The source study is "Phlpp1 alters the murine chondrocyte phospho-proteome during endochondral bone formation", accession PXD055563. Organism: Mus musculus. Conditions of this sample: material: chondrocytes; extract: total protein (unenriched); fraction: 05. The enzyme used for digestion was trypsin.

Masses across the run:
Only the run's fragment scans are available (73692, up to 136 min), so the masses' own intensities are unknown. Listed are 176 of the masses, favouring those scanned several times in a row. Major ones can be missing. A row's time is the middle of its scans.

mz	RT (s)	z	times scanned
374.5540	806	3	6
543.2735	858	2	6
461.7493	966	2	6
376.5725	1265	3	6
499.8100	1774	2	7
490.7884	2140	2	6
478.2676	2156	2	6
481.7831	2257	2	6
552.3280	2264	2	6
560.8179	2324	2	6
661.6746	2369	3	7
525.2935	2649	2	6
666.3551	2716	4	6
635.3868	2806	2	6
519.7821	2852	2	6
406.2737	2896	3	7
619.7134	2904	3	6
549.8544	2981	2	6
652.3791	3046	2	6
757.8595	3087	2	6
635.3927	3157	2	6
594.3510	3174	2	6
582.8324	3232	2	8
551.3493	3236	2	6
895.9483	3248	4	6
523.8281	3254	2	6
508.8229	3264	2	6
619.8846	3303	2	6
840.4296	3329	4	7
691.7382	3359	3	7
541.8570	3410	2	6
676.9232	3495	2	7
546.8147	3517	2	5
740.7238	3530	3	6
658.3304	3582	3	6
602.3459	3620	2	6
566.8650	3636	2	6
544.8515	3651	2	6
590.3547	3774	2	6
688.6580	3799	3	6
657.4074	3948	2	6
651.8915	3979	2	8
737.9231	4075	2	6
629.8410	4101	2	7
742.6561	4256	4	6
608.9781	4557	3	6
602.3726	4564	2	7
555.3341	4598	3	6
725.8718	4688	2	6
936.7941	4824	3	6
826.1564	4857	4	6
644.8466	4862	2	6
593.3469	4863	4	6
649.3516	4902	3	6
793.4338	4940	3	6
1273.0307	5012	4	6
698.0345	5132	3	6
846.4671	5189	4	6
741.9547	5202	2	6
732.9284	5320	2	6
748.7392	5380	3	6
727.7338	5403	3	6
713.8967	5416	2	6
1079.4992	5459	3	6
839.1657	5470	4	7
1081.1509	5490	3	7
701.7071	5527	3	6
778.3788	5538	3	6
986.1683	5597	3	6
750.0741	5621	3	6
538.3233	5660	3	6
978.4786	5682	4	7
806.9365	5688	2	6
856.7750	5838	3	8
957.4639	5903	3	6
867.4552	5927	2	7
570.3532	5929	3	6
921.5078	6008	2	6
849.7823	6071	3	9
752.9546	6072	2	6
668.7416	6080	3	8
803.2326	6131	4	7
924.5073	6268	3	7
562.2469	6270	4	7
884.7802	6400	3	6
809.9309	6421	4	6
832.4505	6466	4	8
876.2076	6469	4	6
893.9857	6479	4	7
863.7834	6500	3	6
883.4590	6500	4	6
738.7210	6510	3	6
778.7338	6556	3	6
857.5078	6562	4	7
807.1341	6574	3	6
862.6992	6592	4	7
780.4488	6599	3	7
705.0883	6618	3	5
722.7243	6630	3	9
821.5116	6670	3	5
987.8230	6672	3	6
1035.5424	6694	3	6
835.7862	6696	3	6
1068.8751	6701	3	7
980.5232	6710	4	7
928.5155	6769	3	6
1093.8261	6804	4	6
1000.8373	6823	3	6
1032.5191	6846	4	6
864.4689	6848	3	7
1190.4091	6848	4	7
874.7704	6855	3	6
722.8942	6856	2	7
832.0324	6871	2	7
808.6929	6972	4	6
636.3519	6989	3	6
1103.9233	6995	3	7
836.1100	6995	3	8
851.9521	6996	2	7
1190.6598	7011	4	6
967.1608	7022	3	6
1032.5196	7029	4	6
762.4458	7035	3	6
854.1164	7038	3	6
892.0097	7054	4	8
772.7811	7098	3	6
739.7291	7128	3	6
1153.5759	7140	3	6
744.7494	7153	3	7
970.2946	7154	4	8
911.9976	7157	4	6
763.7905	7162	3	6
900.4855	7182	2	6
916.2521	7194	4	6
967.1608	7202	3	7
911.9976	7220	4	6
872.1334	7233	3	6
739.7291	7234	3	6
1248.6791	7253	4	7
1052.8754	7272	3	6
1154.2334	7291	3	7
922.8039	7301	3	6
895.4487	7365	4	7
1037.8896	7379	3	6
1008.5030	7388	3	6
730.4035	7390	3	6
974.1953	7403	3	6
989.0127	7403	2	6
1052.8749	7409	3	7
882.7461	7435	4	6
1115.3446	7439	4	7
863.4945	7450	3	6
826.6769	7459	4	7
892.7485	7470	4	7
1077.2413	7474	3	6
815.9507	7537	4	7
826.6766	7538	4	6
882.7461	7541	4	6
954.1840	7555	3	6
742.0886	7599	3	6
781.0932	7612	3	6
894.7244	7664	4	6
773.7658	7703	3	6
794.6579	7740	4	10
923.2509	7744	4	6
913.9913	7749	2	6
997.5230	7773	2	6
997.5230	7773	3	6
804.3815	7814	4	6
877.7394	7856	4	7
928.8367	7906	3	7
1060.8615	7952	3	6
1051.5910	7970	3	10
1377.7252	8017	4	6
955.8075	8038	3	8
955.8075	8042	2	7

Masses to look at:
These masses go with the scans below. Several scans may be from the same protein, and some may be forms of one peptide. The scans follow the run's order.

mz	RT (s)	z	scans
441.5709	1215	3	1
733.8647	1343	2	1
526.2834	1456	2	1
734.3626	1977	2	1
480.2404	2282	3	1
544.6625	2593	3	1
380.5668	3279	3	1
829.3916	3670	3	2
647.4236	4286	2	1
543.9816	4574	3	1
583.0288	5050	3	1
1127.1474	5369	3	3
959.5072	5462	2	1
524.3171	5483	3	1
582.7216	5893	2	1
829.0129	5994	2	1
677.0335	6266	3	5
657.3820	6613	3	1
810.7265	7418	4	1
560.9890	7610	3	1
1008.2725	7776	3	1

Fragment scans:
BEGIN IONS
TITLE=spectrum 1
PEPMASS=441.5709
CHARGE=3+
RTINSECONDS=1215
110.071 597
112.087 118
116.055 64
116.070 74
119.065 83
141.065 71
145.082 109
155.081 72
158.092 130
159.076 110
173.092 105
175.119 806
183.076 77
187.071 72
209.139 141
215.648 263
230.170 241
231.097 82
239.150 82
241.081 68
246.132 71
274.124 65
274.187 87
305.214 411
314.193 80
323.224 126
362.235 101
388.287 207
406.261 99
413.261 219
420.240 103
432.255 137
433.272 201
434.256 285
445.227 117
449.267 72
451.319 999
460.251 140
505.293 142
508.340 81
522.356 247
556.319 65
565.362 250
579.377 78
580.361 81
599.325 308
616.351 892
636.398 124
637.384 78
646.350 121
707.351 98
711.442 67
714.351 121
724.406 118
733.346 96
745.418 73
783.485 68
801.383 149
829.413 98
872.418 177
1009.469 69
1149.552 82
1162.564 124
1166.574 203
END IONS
Peaks accounted for:
mz,ion
112.087,imm. R-NH3
158.092,y1-NH3
175.119,y1
215.648,y3 2+
305.214,tag ion
314.193,y2-NH3
406.261,a1
413.261,y3-NH3
434.256,b1
445.227,y8 2+
505.293,b2
599.325,y5-NH3
616.351,y5
707.351,b4
714.351,y6-NH3
801.383,y7-NH3
872.418,y8-NH3
Top hit: [+304.2071]-EASDGEVRR - very high

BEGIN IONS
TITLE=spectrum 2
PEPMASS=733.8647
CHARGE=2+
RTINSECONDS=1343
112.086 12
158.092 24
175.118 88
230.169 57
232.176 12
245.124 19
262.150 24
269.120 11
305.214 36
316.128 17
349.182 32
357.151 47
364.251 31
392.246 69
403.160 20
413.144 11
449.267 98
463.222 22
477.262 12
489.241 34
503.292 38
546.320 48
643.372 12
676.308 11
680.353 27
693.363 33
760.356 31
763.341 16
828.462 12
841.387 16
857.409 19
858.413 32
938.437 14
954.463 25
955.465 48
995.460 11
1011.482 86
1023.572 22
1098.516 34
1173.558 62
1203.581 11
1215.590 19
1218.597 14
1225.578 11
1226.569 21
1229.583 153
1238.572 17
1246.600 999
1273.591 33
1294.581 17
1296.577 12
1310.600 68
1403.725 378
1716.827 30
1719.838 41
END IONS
Peaks accounted for:
mz,ion
112.086,imm. R-NH3
158.092,y1-NH3
175.118,y1
245.124,y2-NH3
262.150,y2
305.214,tag ion
349.182,y3
364.251,a1
392.246,b1
449.267,b2
489.241,y5-CH4SO
546.320,b3
643.372,b4
760.356,y8-CH4SO
857.409,y9-CH4SO
954.463,y10-CH4SO
1011.482,y11-CH4SO
Top hit: [+304.2071]-SGPPPSSGM[+15.9949]SSR - high

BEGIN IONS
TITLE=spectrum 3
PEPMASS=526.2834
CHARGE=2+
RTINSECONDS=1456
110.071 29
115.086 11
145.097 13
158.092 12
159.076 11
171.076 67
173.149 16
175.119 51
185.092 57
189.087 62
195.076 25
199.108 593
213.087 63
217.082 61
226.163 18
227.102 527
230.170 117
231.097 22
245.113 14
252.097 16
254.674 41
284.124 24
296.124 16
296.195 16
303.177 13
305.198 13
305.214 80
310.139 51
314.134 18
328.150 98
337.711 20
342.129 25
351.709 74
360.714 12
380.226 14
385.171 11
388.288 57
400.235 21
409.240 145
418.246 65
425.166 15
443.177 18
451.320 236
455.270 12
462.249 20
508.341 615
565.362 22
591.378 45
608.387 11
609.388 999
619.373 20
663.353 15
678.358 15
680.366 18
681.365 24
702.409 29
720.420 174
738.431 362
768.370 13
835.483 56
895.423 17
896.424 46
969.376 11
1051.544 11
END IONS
Peaks accounted for:
mz,ion
159.076,internal TG
185.092,internal DP-CO
189.087,a2
199.108,internal PE-CO
213.087,internal DP
217.082,b2
227.102,internal PE
231.097,internal ET
296.124,b3-H2O
305.214,tag ion
310.139,internal PET-H2O
314.134,b3
328.150,internal PET
342.129,internal DPE
360.714,y4-H2O 2+
385.171,internal PETG
409.240,y5-H2O 2+
418.246,y5 2+
425.166,b4-H2O
443.177,b4
451.320,y1
508.341,y2
591.378,y3-H2O
609.388,y3
720.420,y4-H2O
738.431,y4
835.483,y5
Top hit: TDPETGK[+304.2071] - very high

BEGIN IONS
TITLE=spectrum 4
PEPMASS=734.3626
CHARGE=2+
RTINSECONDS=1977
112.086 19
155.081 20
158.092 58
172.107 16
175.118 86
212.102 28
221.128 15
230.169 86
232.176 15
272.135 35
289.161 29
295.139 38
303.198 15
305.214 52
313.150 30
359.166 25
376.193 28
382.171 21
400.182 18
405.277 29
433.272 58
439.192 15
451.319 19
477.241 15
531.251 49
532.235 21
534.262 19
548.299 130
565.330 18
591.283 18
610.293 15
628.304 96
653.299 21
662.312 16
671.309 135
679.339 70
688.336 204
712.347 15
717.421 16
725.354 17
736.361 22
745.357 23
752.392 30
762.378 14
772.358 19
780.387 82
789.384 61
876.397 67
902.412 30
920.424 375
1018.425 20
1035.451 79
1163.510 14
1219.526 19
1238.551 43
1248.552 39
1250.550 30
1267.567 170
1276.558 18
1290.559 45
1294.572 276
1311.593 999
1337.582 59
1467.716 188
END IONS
Peaks accounted for:
mz,ion
112.086,imm. R-NH3
158.092,y1-NH3
175.118,y1
212.102,internal PGG
272.135,y3-NH3
289.161,y3
305.214,tag ion
313.150,internal TPGG
359.166,y4-NH3
376.193,y4
400.182,internal PGGTS
405.277,a1
433.272,b1
477.241,y5
534.262,y6
548.299,b2
591.283,y7
662.312,b3-NH3
671.309,y8-NH3
679.339,b3
688.336,y8
725.354,prec-H2O 2+
752.392,a4
762.378,b4-H2O
772.358,y9-NH3
780.387,b4
789.384,y9
902.412,y10-H2O
920.424,y10
1018.425,y11-NH3
1035.451,y11
1467.716,prec
Top hit: [+304.2071]-QDMTPGGTSGGR - very high

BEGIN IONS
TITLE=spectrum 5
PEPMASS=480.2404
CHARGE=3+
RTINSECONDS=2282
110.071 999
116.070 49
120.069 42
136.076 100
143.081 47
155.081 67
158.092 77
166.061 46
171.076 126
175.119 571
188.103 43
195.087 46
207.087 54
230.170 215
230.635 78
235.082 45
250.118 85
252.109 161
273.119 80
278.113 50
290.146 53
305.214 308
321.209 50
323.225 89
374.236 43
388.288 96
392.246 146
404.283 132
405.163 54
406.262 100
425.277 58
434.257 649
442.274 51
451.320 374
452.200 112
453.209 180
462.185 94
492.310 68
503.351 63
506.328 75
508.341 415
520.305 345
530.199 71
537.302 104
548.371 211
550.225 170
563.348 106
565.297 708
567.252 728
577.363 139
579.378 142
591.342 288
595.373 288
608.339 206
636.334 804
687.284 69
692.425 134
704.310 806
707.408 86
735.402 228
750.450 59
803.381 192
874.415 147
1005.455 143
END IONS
Peaks accounted for:
mz,ion
110.071,imm. H
136.076,imm. Y
158.092,y1-NH3
175.119,y1
250.118,internal NY-CO
252.109,internal HN
273.119,y2-NH3
278.113,internal NY
290.146,y2
305.214,tag ion
406.262,a1
434.257,b1
453.209,y3
530.199,internal HNYD
537.302,a2
550.225,y4-NH3
565.297,b2
567.252,y4
608.339,a3
636.334,b3
687.284,y5-NH3
704.310,y5
707.408,a4
735.402,b4
803.381,y6
874.415,y7
1005.455,y8
Top hit: [+304.2071]-EMAVHNYDR - very high

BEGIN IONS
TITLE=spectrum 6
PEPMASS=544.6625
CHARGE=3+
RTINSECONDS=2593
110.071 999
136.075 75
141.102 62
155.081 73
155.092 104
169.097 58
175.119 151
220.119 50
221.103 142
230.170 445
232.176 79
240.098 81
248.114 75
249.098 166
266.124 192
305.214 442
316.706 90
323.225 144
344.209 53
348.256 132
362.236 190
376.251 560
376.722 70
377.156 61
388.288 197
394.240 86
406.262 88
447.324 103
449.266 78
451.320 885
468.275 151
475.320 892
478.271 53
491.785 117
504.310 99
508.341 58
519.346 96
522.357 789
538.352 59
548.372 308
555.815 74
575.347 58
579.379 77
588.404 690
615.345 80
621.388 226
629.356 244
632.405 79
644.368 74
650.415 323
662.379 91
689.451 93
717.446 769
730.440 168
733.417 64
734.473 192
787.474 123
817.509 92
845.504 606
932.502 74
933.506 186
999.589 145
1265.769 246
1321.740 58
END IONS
Peaks accounted for:
mz,ion
110.071,imm. H
266.124,internal QH
305.214,tag ion
348.256,a1
376.251,b1
394.240,y4 2+
447.324,a2
451.320,y1
475.320,b2
491.785,b6 2+
522.357,y2
555.815,b7 2+
588.404,b3
632.405,y3-H2O
650.415,y3
689.451,a4
717.446,b4
787.474,y4
817.509,a5
845.504,b5
Top hit: [+304.2071]-AVIEQHQAK[+304.2071] - very high

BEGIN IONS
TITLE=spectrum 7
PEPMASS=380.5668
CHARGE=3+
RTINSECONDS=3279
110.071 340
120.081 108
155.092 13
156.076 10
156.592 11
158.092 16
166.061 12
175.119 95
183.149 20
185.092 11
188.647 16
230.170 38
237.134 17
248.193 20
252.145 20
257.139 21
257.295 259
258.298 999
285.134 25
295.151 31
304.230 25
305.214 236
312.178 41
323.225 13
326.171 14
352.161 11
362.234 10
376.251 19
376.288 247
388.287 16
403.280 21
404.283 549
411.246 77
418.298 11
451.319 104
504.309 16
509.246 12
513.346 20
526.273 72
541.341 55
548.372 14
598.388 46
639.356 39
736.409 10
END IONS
Peaks accounted for:
mz,ion
110.071,imm. H
156.592,y2 2+
158.092,y1-NH3
175.119,y1
237.134,internal VH
295.151,y2-NH3
305.214,tag ion
312.178,y2
326.171,internal PLD
352.161,internal DVH
376.288,a1
404.283,b1
411.246,y3
509.246,y4-NH3
526.273,y4
639.356,y5
736.409,y6
Top hit: [+304.2071]-VPLDVHR - very high

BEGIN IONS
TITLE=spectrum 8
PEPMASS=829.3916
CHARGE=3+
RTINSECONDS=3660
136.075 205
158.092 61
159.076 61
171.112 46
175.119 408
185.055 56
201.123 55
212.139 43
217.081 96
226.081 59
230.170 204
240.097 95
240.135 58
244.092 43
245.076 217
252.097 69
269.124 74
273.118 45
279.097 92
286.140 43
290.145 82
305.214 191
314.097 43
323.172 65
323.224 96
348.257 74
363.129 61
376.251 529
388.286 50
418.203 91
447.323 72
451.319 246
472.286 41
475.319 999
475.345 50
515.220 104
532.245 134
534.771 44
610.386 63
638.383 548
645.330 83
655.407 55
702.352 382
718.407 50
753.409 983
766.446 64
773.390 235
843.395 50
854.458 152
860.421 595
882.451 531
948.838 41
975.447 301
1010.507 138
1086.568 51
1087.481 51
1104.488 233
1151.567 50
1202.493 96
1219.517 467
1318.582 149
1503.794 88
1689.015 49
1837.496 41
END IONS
Peaks accounted for:
mz,ion
136.075,imm. Y
158.092,y1-NH3
159.076,internal GT
171.112,internal GL
175.119,y1
201.123,internal TV
217.081,internal DE-CO
244.092,internal QD
245.076,internal DE
273.118,y2-NH3
279.097,internal YD
290.145,y2
305.214,tag ion
323.172,y5 2+
348.257,a1
376.251,b1
418.203,y3
447.323,a2
475.319,b2
515.220,y4-NH3
532.245,y4
610.386,a3
638.383,b3
645.330,y5
702.352,y6
753.409,b4
773.390,y7
843.395,y8-NH3
854.458,a5
860.421,y8
882.451,b5
975.447,y9
1010.507,b6
1104.488,y10
1202.493,y11-NH3
1219.517,y11
1318.582,y12
Top hit: [+304.2071]-AVYDEQGTVDEDSAGLNQDR - very high

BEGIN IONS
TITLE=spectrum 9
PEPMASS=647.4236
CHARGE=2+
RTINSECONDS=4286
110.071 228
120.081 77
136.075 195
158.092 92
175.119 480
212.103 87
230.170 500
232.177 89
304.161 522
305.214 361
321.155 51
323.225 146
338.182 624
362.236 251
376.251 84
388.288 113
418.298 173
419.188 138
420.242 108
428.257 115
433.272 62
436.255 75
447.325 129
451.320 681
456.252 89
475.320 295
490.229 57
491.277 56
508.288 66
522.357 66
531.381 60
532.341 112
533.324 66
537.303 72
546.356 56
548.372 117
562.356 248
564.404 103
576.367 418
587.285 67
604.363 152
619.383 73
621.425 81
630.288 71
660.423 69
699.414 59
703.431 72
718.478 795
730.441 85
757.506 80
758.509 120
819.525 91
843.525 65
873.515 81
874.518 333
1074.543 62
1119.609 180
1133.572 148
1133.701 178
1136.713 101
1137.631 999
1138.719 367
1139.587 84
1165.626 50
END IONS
Peaks accounted for:
mz,ion
305.214,tag ion
362.236,b1
447.325,a2
451.320,y1
475.320,b2
548.372,a3
564.404,y2
576.367,b3
621.425,y3
718.478,y4
730.441,b5
819.525,y5
843.525,b6
Top hit: [+304.2071]-GLTPGLK[+304.2071] - very high

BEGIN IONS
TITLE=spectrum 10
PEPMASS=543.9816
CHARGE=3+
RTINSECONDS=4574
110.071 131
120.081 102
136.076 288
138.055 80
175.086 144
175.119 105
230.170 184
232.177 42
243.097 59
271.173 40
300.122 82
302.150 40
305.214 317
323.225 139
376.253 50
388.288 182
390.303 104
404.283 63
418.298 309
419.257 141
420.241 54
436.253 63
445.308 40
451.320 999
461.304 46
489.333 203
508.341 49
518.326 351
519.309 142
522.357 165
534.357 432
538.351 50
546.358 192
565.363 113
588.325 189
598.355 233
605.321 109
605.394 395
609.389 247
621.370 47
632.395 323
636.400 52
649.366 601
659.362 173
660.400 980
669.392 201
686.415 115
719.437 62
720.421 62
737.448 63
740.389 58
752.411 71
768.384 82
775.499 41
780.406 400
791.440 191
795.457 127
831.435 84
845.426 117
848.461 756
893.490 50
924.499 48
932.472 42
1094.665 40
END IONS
Peaks accounted for:
mz,ion
305.214,tag ion
390.303,a1
418.298,b1
451.320,y1
489.333,b2
534.357,y2-CH4SO
546.358,b3
598.355,y2
605.394,y3-CH4SO
660.400,b4
669.392,y3
775.499,y5-CH4SO
791.440,b5
831.435,b6-NH3
848.461,b6
Top hit: [+304.2071]-IAGNMGLAM[+15.9949]K[+304.2071] - very high

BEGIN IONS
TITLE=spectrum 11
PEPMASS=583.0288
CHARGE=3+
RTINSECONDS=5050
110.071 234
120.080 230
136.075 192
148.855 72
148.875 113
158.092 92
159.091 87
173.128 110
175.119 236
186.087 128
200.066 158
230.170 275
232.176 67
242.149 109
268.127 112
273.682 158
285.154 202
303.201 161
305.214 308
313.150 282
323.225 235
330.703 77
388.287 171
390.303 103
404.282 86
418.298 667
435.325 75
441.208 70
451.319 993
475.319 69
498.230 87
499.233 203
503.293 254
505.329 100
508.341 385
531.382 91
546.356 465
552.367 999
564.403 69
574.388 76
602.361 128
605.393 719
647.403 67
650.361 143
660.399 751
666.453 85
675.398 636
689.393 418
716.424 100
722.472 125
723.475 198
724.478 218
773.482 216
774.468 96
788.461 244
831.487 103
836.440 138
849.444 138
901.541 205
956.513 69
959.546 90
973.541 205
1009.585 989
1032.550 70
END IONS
Peaks accounted for:
mz,ion
303.201,y3 2+
305.214,tag ion
390.303,a1
418.298,b1
451.319,y1
508.341,y2
546.356,b2
605.393,y3
660.399,b3
716.424,y4-NH3
773.482,b4
901.541,b5
Top hit: [+304.2071]-LQNLQLQPGK[+304.2071] - very high

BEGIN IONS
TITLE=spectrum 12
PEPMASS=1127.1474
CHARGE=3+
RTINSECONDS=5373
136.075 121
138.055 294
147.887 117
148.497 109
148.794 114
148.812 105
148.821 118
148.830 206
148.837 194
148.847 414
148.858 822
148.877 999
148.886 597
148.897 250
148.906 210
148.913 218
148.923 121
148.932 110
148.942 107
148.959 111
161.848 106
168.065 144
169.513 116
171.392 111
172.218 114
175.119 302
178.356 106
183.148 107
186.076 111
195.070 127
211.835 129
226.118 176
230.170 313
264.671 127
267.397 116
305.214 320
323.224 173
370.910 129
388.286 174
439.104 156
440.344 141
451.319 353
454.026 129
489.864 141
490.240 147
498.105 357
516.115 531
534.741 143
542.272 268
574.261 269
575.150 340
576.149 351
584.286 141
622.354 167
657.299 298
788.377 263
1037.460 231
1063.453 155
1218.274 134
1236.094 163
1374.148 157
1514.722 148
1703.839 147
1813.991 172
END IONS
Peaks accounted for: no assignments
Top hit: no reliable match

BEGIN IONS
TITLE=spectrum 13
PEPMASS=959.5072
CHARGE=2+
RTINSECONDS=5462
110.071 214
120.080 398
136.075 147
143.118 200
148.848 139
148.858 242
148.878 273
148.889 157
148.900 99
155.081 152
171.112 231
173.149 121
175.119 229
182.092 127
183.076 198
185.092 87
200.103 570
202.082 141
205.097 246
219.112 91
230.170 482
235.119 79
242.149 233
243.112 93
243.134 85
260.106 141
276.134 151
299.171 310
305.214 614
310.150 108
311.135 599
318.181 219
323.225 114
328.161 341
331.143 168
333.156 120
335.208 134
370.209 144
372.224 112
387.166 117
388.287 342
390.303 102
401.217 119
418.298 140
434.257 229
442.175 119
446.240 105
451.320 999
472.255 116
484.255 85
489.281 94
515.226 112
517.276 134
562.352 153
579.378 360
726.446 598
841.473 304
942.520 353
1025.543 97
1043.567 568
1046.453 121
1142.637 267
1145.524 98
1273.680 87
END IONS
Peaks accounted for:
mz,ion
120.080,imm. F
205.097,b2
299.171,internal GIQ
305.214,tag ion
318.181,b3
328.161,internal QAQ
331.143,internal AQM
370.209,internal GIQA
446.240,b4
451.320,y1
489.281,a5
517.276,b5
562.352,y2-NH3
579.378,y2
726.446,y3
841.473,y4
942.520,y5
1043.567,y6
1142.637,y7
1273.680,y8
Top hit: FGIQAQMVTTDFQK[+304.2071] - very high

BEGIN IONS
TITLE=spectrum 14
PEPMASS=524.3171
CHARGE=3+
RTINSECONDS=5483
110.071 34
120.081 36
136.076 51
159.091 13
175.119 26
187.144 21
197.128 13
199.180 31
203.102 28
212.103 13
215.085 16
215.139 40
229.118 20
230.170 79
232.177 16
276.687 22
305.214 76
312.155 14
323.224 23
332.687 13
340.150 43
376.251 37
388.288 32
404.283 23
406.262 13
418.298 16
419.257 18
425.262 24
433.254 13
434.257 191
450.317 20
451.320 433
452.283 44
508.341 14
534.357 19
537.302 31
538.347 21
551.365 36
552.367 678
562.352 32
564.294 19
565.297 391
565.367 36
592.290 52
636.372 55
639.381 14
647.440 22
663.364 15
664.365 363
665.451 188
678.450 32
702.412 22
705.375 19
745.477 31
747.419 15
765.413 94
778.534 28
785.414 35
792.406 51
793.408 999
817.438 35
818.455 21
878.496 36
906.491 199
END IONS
Peaks accounted for:
mz,ion
187.144,internal IT-CO
197.128,internal IT-H2O
215.139,internal IT
229.118,internal VE
276.687,y2 2+
305.214,tag ion
406.262,a1
434.257,b1
451.320,y1
534.357,y2-H2O
537.302,a2
552.367,y2
565.297,b2
636.372,a3
647.440,y3-H2O
664.365,b3
665.451,y3
765.413,a4
778.534,y4
793.408,b4
878.496,a5
906.491,b5
Top hit: [+304.2071]-EMVEIITK[+304.2071] - very high

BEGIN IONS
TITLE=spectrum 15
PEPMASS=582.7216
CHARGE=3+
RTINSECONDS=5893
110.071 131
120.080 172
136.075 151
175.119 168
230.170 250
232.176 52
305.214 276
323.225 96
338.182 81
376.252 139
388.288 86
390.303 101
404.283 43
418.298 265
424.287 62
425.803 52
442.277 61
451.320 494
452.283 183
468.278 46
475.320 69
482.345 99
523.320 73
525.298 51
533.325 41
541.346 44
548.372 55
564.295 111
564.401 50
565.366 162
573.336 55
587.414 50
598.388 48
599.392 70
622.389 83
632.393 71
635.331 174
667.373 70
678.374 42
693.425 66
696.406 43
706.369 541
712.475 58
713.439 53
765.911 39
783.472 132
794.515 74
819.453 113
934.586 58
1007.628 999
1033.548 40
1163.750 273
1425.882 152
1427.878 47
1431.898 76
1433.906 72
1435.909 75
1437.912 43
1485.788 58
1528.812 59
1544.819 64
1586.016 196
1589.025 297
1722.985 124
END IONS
Peaks accounted for:
mz,ion
175.119,y1
305.214,tag ion
390.303,a1
418.298,b1
425.803,b2 2+
482.345,b3 2+
573.336,y5
587.414,b5 2+
783.472,y7
Top hit: [+304.2071]-IK[+304.2071]IPIPTSLR - high

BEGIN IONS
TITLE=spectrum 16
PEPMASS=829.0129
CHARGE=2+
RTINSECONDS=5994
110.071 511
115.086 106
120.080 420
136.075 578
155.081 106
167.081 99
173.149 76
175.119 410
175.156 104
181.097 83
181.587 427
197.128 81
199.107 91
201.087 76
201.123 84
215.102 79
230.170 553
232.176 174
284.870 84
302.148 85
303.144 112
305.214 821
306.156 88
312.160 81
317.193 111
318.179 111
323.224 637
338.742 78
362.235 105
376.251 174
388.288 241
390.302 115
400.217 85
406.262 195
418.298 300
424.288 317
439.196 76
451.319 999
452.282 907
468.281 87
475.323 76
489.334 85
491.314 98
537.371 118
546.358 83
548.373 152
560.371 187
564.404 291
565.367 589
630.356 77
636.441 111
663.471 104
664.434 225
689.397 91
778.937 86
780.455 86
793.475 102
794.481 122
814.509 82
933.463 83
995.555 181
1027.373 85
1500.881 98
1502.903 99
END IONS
Peaks accounted for:
mz,ion
120.080,imm. F
305.214,tag ion
424.288,a1
451.319,y1
452.282,b1
537.371,a2
564.404,y2
565.367,b2
636.441,a3
663.471,y3
664.434,b3
793.475,b4
Top hit: [+304.2071]-FLVENSVLK[+304.2071] - very high

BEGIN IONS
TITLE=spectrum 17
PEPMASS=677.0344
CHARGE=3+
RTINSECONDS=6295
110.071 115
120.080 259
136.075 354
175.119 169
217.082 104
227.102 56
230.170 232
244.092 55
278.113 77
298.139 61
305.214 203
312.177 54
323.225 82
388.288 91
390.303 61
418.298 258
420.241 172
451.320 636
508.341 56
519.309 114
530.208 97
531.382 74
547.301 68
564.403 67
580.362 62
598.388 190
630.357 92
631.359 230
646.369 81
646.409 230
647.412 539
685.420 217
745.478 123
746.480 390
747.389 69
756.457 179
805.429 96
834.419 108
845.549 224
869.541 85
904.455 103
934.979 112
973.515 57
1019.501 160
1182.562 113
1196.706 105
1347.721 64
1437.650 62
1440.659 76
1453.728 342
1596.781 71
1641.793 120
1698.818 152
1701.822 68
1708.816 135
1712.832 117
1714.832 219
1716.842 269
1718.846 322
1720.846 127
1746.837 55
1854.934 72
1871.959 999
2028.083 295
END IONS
Peaks accounted for:
mz,ion
175.119,y1
305.214,tag ion
420.241,b1
519.309,b2
547.301,y4
646.369,y5
747.389,y13-NH3 2+
805.429,y14 2+
973.515,b6
Top hit: [+304.2071]-DVPLDEPEAIVVLC[+57.0215]R - high

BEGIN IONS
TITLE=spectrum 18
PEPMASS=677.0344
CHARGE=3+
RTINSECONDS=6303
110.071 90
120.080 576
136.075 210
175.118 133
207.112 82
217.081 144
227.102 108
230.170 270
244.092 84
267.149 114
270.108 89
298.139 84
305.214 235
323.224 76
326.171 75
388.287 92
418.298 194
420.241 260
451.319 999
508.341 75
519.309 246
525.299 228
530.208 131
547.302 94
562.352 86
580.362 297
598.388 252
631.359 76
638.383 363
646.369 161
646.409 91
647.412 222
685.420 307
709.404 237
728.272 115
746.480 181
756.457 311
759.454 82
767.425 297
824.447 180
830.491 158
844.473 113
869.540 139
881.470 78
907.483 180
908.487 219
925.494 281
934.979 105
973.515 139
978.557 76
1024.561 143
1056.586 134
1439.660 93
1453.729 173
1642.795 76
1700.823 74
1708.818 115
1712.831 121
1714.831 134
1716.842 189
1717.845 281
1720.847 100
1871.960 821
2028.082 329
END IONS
Same precursor as scan 17 and at about the same time. Shared peaks include that scan's b1, b2, b6, y1, y4 and y5.
Peaks accounted for:
mz,ion
175.118,y1
305.214,tag ion
420.241,b1
519.309,b2
547.302,y4
646.369,y5
759.454,y6
830.491,y7
844.473,b5
973.515,b6
1056.586,y9
Top hit: [+304.2071]-DVPLDEPEAIVVLC[+57.0215]R - high

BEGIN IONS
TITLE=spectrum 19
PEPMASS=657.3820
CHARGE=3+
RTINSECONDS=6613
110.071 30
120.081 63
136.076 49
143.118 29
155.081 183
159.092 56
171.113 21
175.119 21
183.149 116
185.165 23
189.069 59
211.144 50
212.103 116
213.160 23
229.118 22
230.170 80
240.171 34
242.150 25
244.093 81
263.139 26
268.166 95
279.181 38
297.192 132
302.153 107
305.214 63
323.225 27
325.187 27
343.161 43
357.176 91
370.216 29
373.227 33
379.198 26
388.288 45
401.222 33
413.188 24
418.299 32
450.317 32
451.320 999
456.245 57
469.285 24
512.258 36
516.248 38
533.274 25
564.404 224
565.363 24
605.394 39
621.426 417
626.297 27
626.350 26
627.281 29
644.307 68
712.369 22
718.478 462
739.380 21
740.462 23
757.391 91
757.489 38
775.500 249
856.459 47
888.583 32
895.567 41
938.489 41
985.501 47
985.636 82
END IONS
Peaks accounted for: no assignments
Top hit: no peptide assigned

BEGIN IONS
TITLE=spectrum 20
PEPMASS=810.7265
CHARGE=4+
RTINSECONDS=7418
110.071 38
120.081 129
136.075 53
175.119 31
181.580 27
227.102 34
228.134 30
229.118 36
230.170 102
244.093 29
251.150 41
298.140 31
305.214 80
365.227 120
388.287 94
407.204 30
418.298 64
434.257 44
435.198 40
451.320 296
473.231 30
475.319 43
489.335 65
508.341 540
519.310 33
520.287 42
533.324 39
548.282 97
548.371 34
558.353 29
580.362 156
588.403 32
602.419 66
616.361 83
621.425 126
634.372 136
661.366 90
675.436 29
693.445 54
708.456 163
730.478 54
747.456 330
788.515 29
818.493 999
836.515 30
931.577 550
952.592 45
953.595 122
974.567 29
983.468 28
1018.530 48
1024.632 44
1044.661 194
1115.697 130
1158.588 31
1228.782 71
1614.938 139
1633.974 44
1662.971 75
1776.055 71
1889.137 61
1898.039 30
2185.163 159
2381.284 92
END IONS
Peaks accounted for:
mz,ion
110.071,imm. H
227.102,internal PE
251.150,internal HL
298.140,internal PEA
305.214,tag ion
434.257,b1
435.198,internal PEAH
451.320,y1
508.341,y2
533.324,b2
548.282,internal PEAHL
616.361,b3-H2O
621.425,y3
634.372,b3
661.366,internal PEAHLL
708.456,y4
747.456,b4
818.493,b5
836.515,y5
931.577,b6
1044.661,b7
1115.697,b8
1228.782,b9
1662.971,b13
1776.055,b14
1889.137,b15
1898.039,y15-NH3
Top hit: [+304.2071]-EVTLALLALPEAHLLTQQGTQSLGK[+304.2071] - very high

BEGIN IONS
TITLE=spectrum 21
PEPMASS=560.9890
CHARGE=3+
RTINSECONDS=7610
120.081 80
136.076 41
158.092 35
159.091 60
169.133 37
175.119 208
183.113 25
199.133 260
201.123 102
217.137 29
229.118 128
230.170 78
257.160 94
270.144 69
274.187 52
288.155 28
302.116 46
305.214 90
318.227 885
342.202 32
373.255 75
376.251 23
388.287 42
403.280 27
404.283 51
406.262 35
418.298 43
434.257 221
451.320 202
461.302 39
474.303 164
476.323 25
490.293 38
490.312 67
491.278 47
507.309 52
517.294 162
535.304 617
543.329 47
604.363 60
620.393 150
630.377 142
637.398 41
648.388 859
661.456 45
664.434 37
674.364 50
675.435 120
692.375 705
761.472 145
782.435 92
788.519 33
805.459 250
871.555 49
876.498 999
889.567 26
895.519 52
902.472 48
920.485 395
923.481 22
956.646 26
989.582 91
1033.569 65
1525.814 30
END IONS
Peaks accounted for:
mz,ion
158.092,y1-NH3
175.119,y1
183.113,internal TV-H2O
201.123,internal TV
229.118,internal LD
257.160,y2-NH3
270.144,internal STV-H2O
274.187,y2
288.155,internal STV
305.214,tag ion
342.202,internal LLD
373.255,y3
406.262,a1
434.257,b1
474.303,y4
507.309,a2
517.294,y9 2+
535.304,b2
543.329,y5-H2O
620.393,a3
630.377,b3-H2O
648.388,b3
674.364,y6-H2O
692.375,y6
761.472,b4
805.459,y7
876.498,b5
902.472,y8-H2O
920.485,y8
989.582,b6
1033.569,y9
Top hit: [+304.2071]-ETLLDLMSTVVR - very high

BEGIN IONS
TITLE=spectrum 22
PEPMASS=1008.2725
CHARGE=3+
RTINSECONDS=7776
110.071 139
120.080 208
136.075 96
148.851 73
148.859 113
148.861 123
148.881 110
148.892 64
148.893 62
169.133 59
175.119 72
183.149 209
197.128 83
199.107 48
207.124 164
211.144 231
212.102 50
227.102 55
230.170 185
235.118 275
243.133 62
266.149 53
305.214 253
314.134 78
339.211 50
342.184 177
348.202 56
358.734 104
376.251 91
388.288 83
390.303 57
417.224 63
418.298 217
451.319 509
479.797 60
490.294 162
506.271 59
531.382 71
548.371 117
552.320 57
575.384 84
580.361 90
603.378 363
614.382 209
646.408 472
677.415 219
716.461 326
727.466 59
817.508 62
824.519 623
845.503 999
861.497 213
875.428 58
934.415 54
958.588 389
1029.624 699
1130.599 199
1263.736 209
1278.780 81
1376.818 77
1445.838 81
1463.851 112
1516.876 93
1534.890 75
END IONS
Peaks accounted for:
mz,ion
110.071,imm. H
136.075,imm. Y
183.149,internal PL-CO
207.124,internal PH-CO
211.144,internal PL
235.118,internal PH
243.133,internal LE
305.214,tag ion
342.184,internal PIM
348.202,internal PHL
376.251,b1
451.319,y1
490.294,b2
506.271,internal PHLSA
552.320,internal PLPIM
575.384,a3
603.378,b3
614.382,y2
716.461,b4
727.466,y3
817.508,a5
824.519,y4
845.503,b5
958.588,b6
1029.624,b7
1263.736,b9
1278.780,y8
1376.818,b10
1445.838,b11-H2O
1463.851,b11
1516.876,b12-H2O
1534.890,b12
Top hit: [+304.2071]-ANLLEIAPHLSAPLPIMLPLYK[+304.2071] - very high

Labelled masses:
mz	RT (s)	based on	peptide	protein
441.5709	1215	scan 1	[+304.2071]-EASDGEVRR	Dnajc9
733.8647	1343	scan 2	[+304.2071]-SGPPPSSGM[+15.9949]SSR	Rbm12
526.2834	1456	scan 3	TDPETGK[+304.2071]	Gpd2
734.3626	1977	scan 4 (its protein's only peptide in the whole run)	[+304.2071]-QDMTPGGTSGGR	Lrp10 (rests on one peptide)
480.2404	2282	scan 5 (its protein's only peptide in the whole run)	[+304.2071]-EMAVHNYDR	Mttp (rests on one peptide)
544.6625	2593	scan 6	[+304.2071]-AVIEQHQAK[+304.2071]	Urb1
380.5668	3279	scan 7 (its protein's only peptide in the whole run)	[+304.2071]-VPLDVHR	Prkg2 (rests on one peptide)
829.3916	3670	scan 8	[+304.2071]-AVYDEQGTVDEDSAGLNQDR	Dnajc9
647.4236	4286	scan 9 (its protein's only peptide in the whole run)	[+304.2071]-GLTPGLK[+304.2071]	Acsl5 (rests on one peptide)
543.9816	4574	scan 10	[+304.2071]-IAGNMGLAM[+15.9949]K[+304.2071]	Scp2
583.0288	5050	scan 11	[+304.2071]-LQNLQLQPGK[+304.2071]	Scp2
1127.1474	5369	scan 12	unknown	-
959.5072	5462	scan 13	FGIQAQMVTTDFQK[+304.2071]	Psmb3
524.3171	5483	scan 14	[+304.2071]-EMVEIITK[+304.2071]	Pmpca
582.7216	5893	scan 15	[+304.2071]-IK[+304.2071]IPIPTSLR	Mrpl14
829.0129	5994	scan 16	[+304.2071]-FLVENSVLK[+304.2071]	Rabggta
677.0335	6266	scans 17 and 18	[+304.2071]-DVPLDEPEAIVVLC[+57.0215]R	Urb1
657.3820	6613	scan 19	unknown	-
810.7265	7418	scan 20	[+304.2071]-EVTLALLALPEAHLLTQQGTQSLGK[+304.2071]	Urb1
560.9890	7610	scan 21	[+304.2071]-ETLLDLMSTVVR	Urb1
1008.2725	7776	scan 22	[+304.2071]-ANLLEIAPHLSAPLPIMLPLYK[+304.2071]	Gpd2

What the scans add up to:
- Scans 1 and 8: 2 peptides of DnaJ homolog subfamily C member 9 (Dnajc9, Q91WN1). These scans cover residues 25-33 and 76-95 of its 259 residues.
- Scans 3 and 22: 2 peptides of Glycerol-3-phosphate dehydrogenase, mitochondrial (Gpd2, Q64521). These scans cover residues 145-166 and 256-262 of its 727 residues.
- Scans 6, 17, 18, 20 and 21: 4 peptides of Nucleolar pre-ribosomal-associated protein 1 (Urb1, Q571H0). These scans cover residues 1120-1144, 1501-1512, 1999-2007 and 2247-2261 of its 2274 residues.
- Scans 10 and 11: 2 peptides of Sterol carrier protein 2 (Scp2, P32020). These scans cover residues 525-544 of its 547 residues.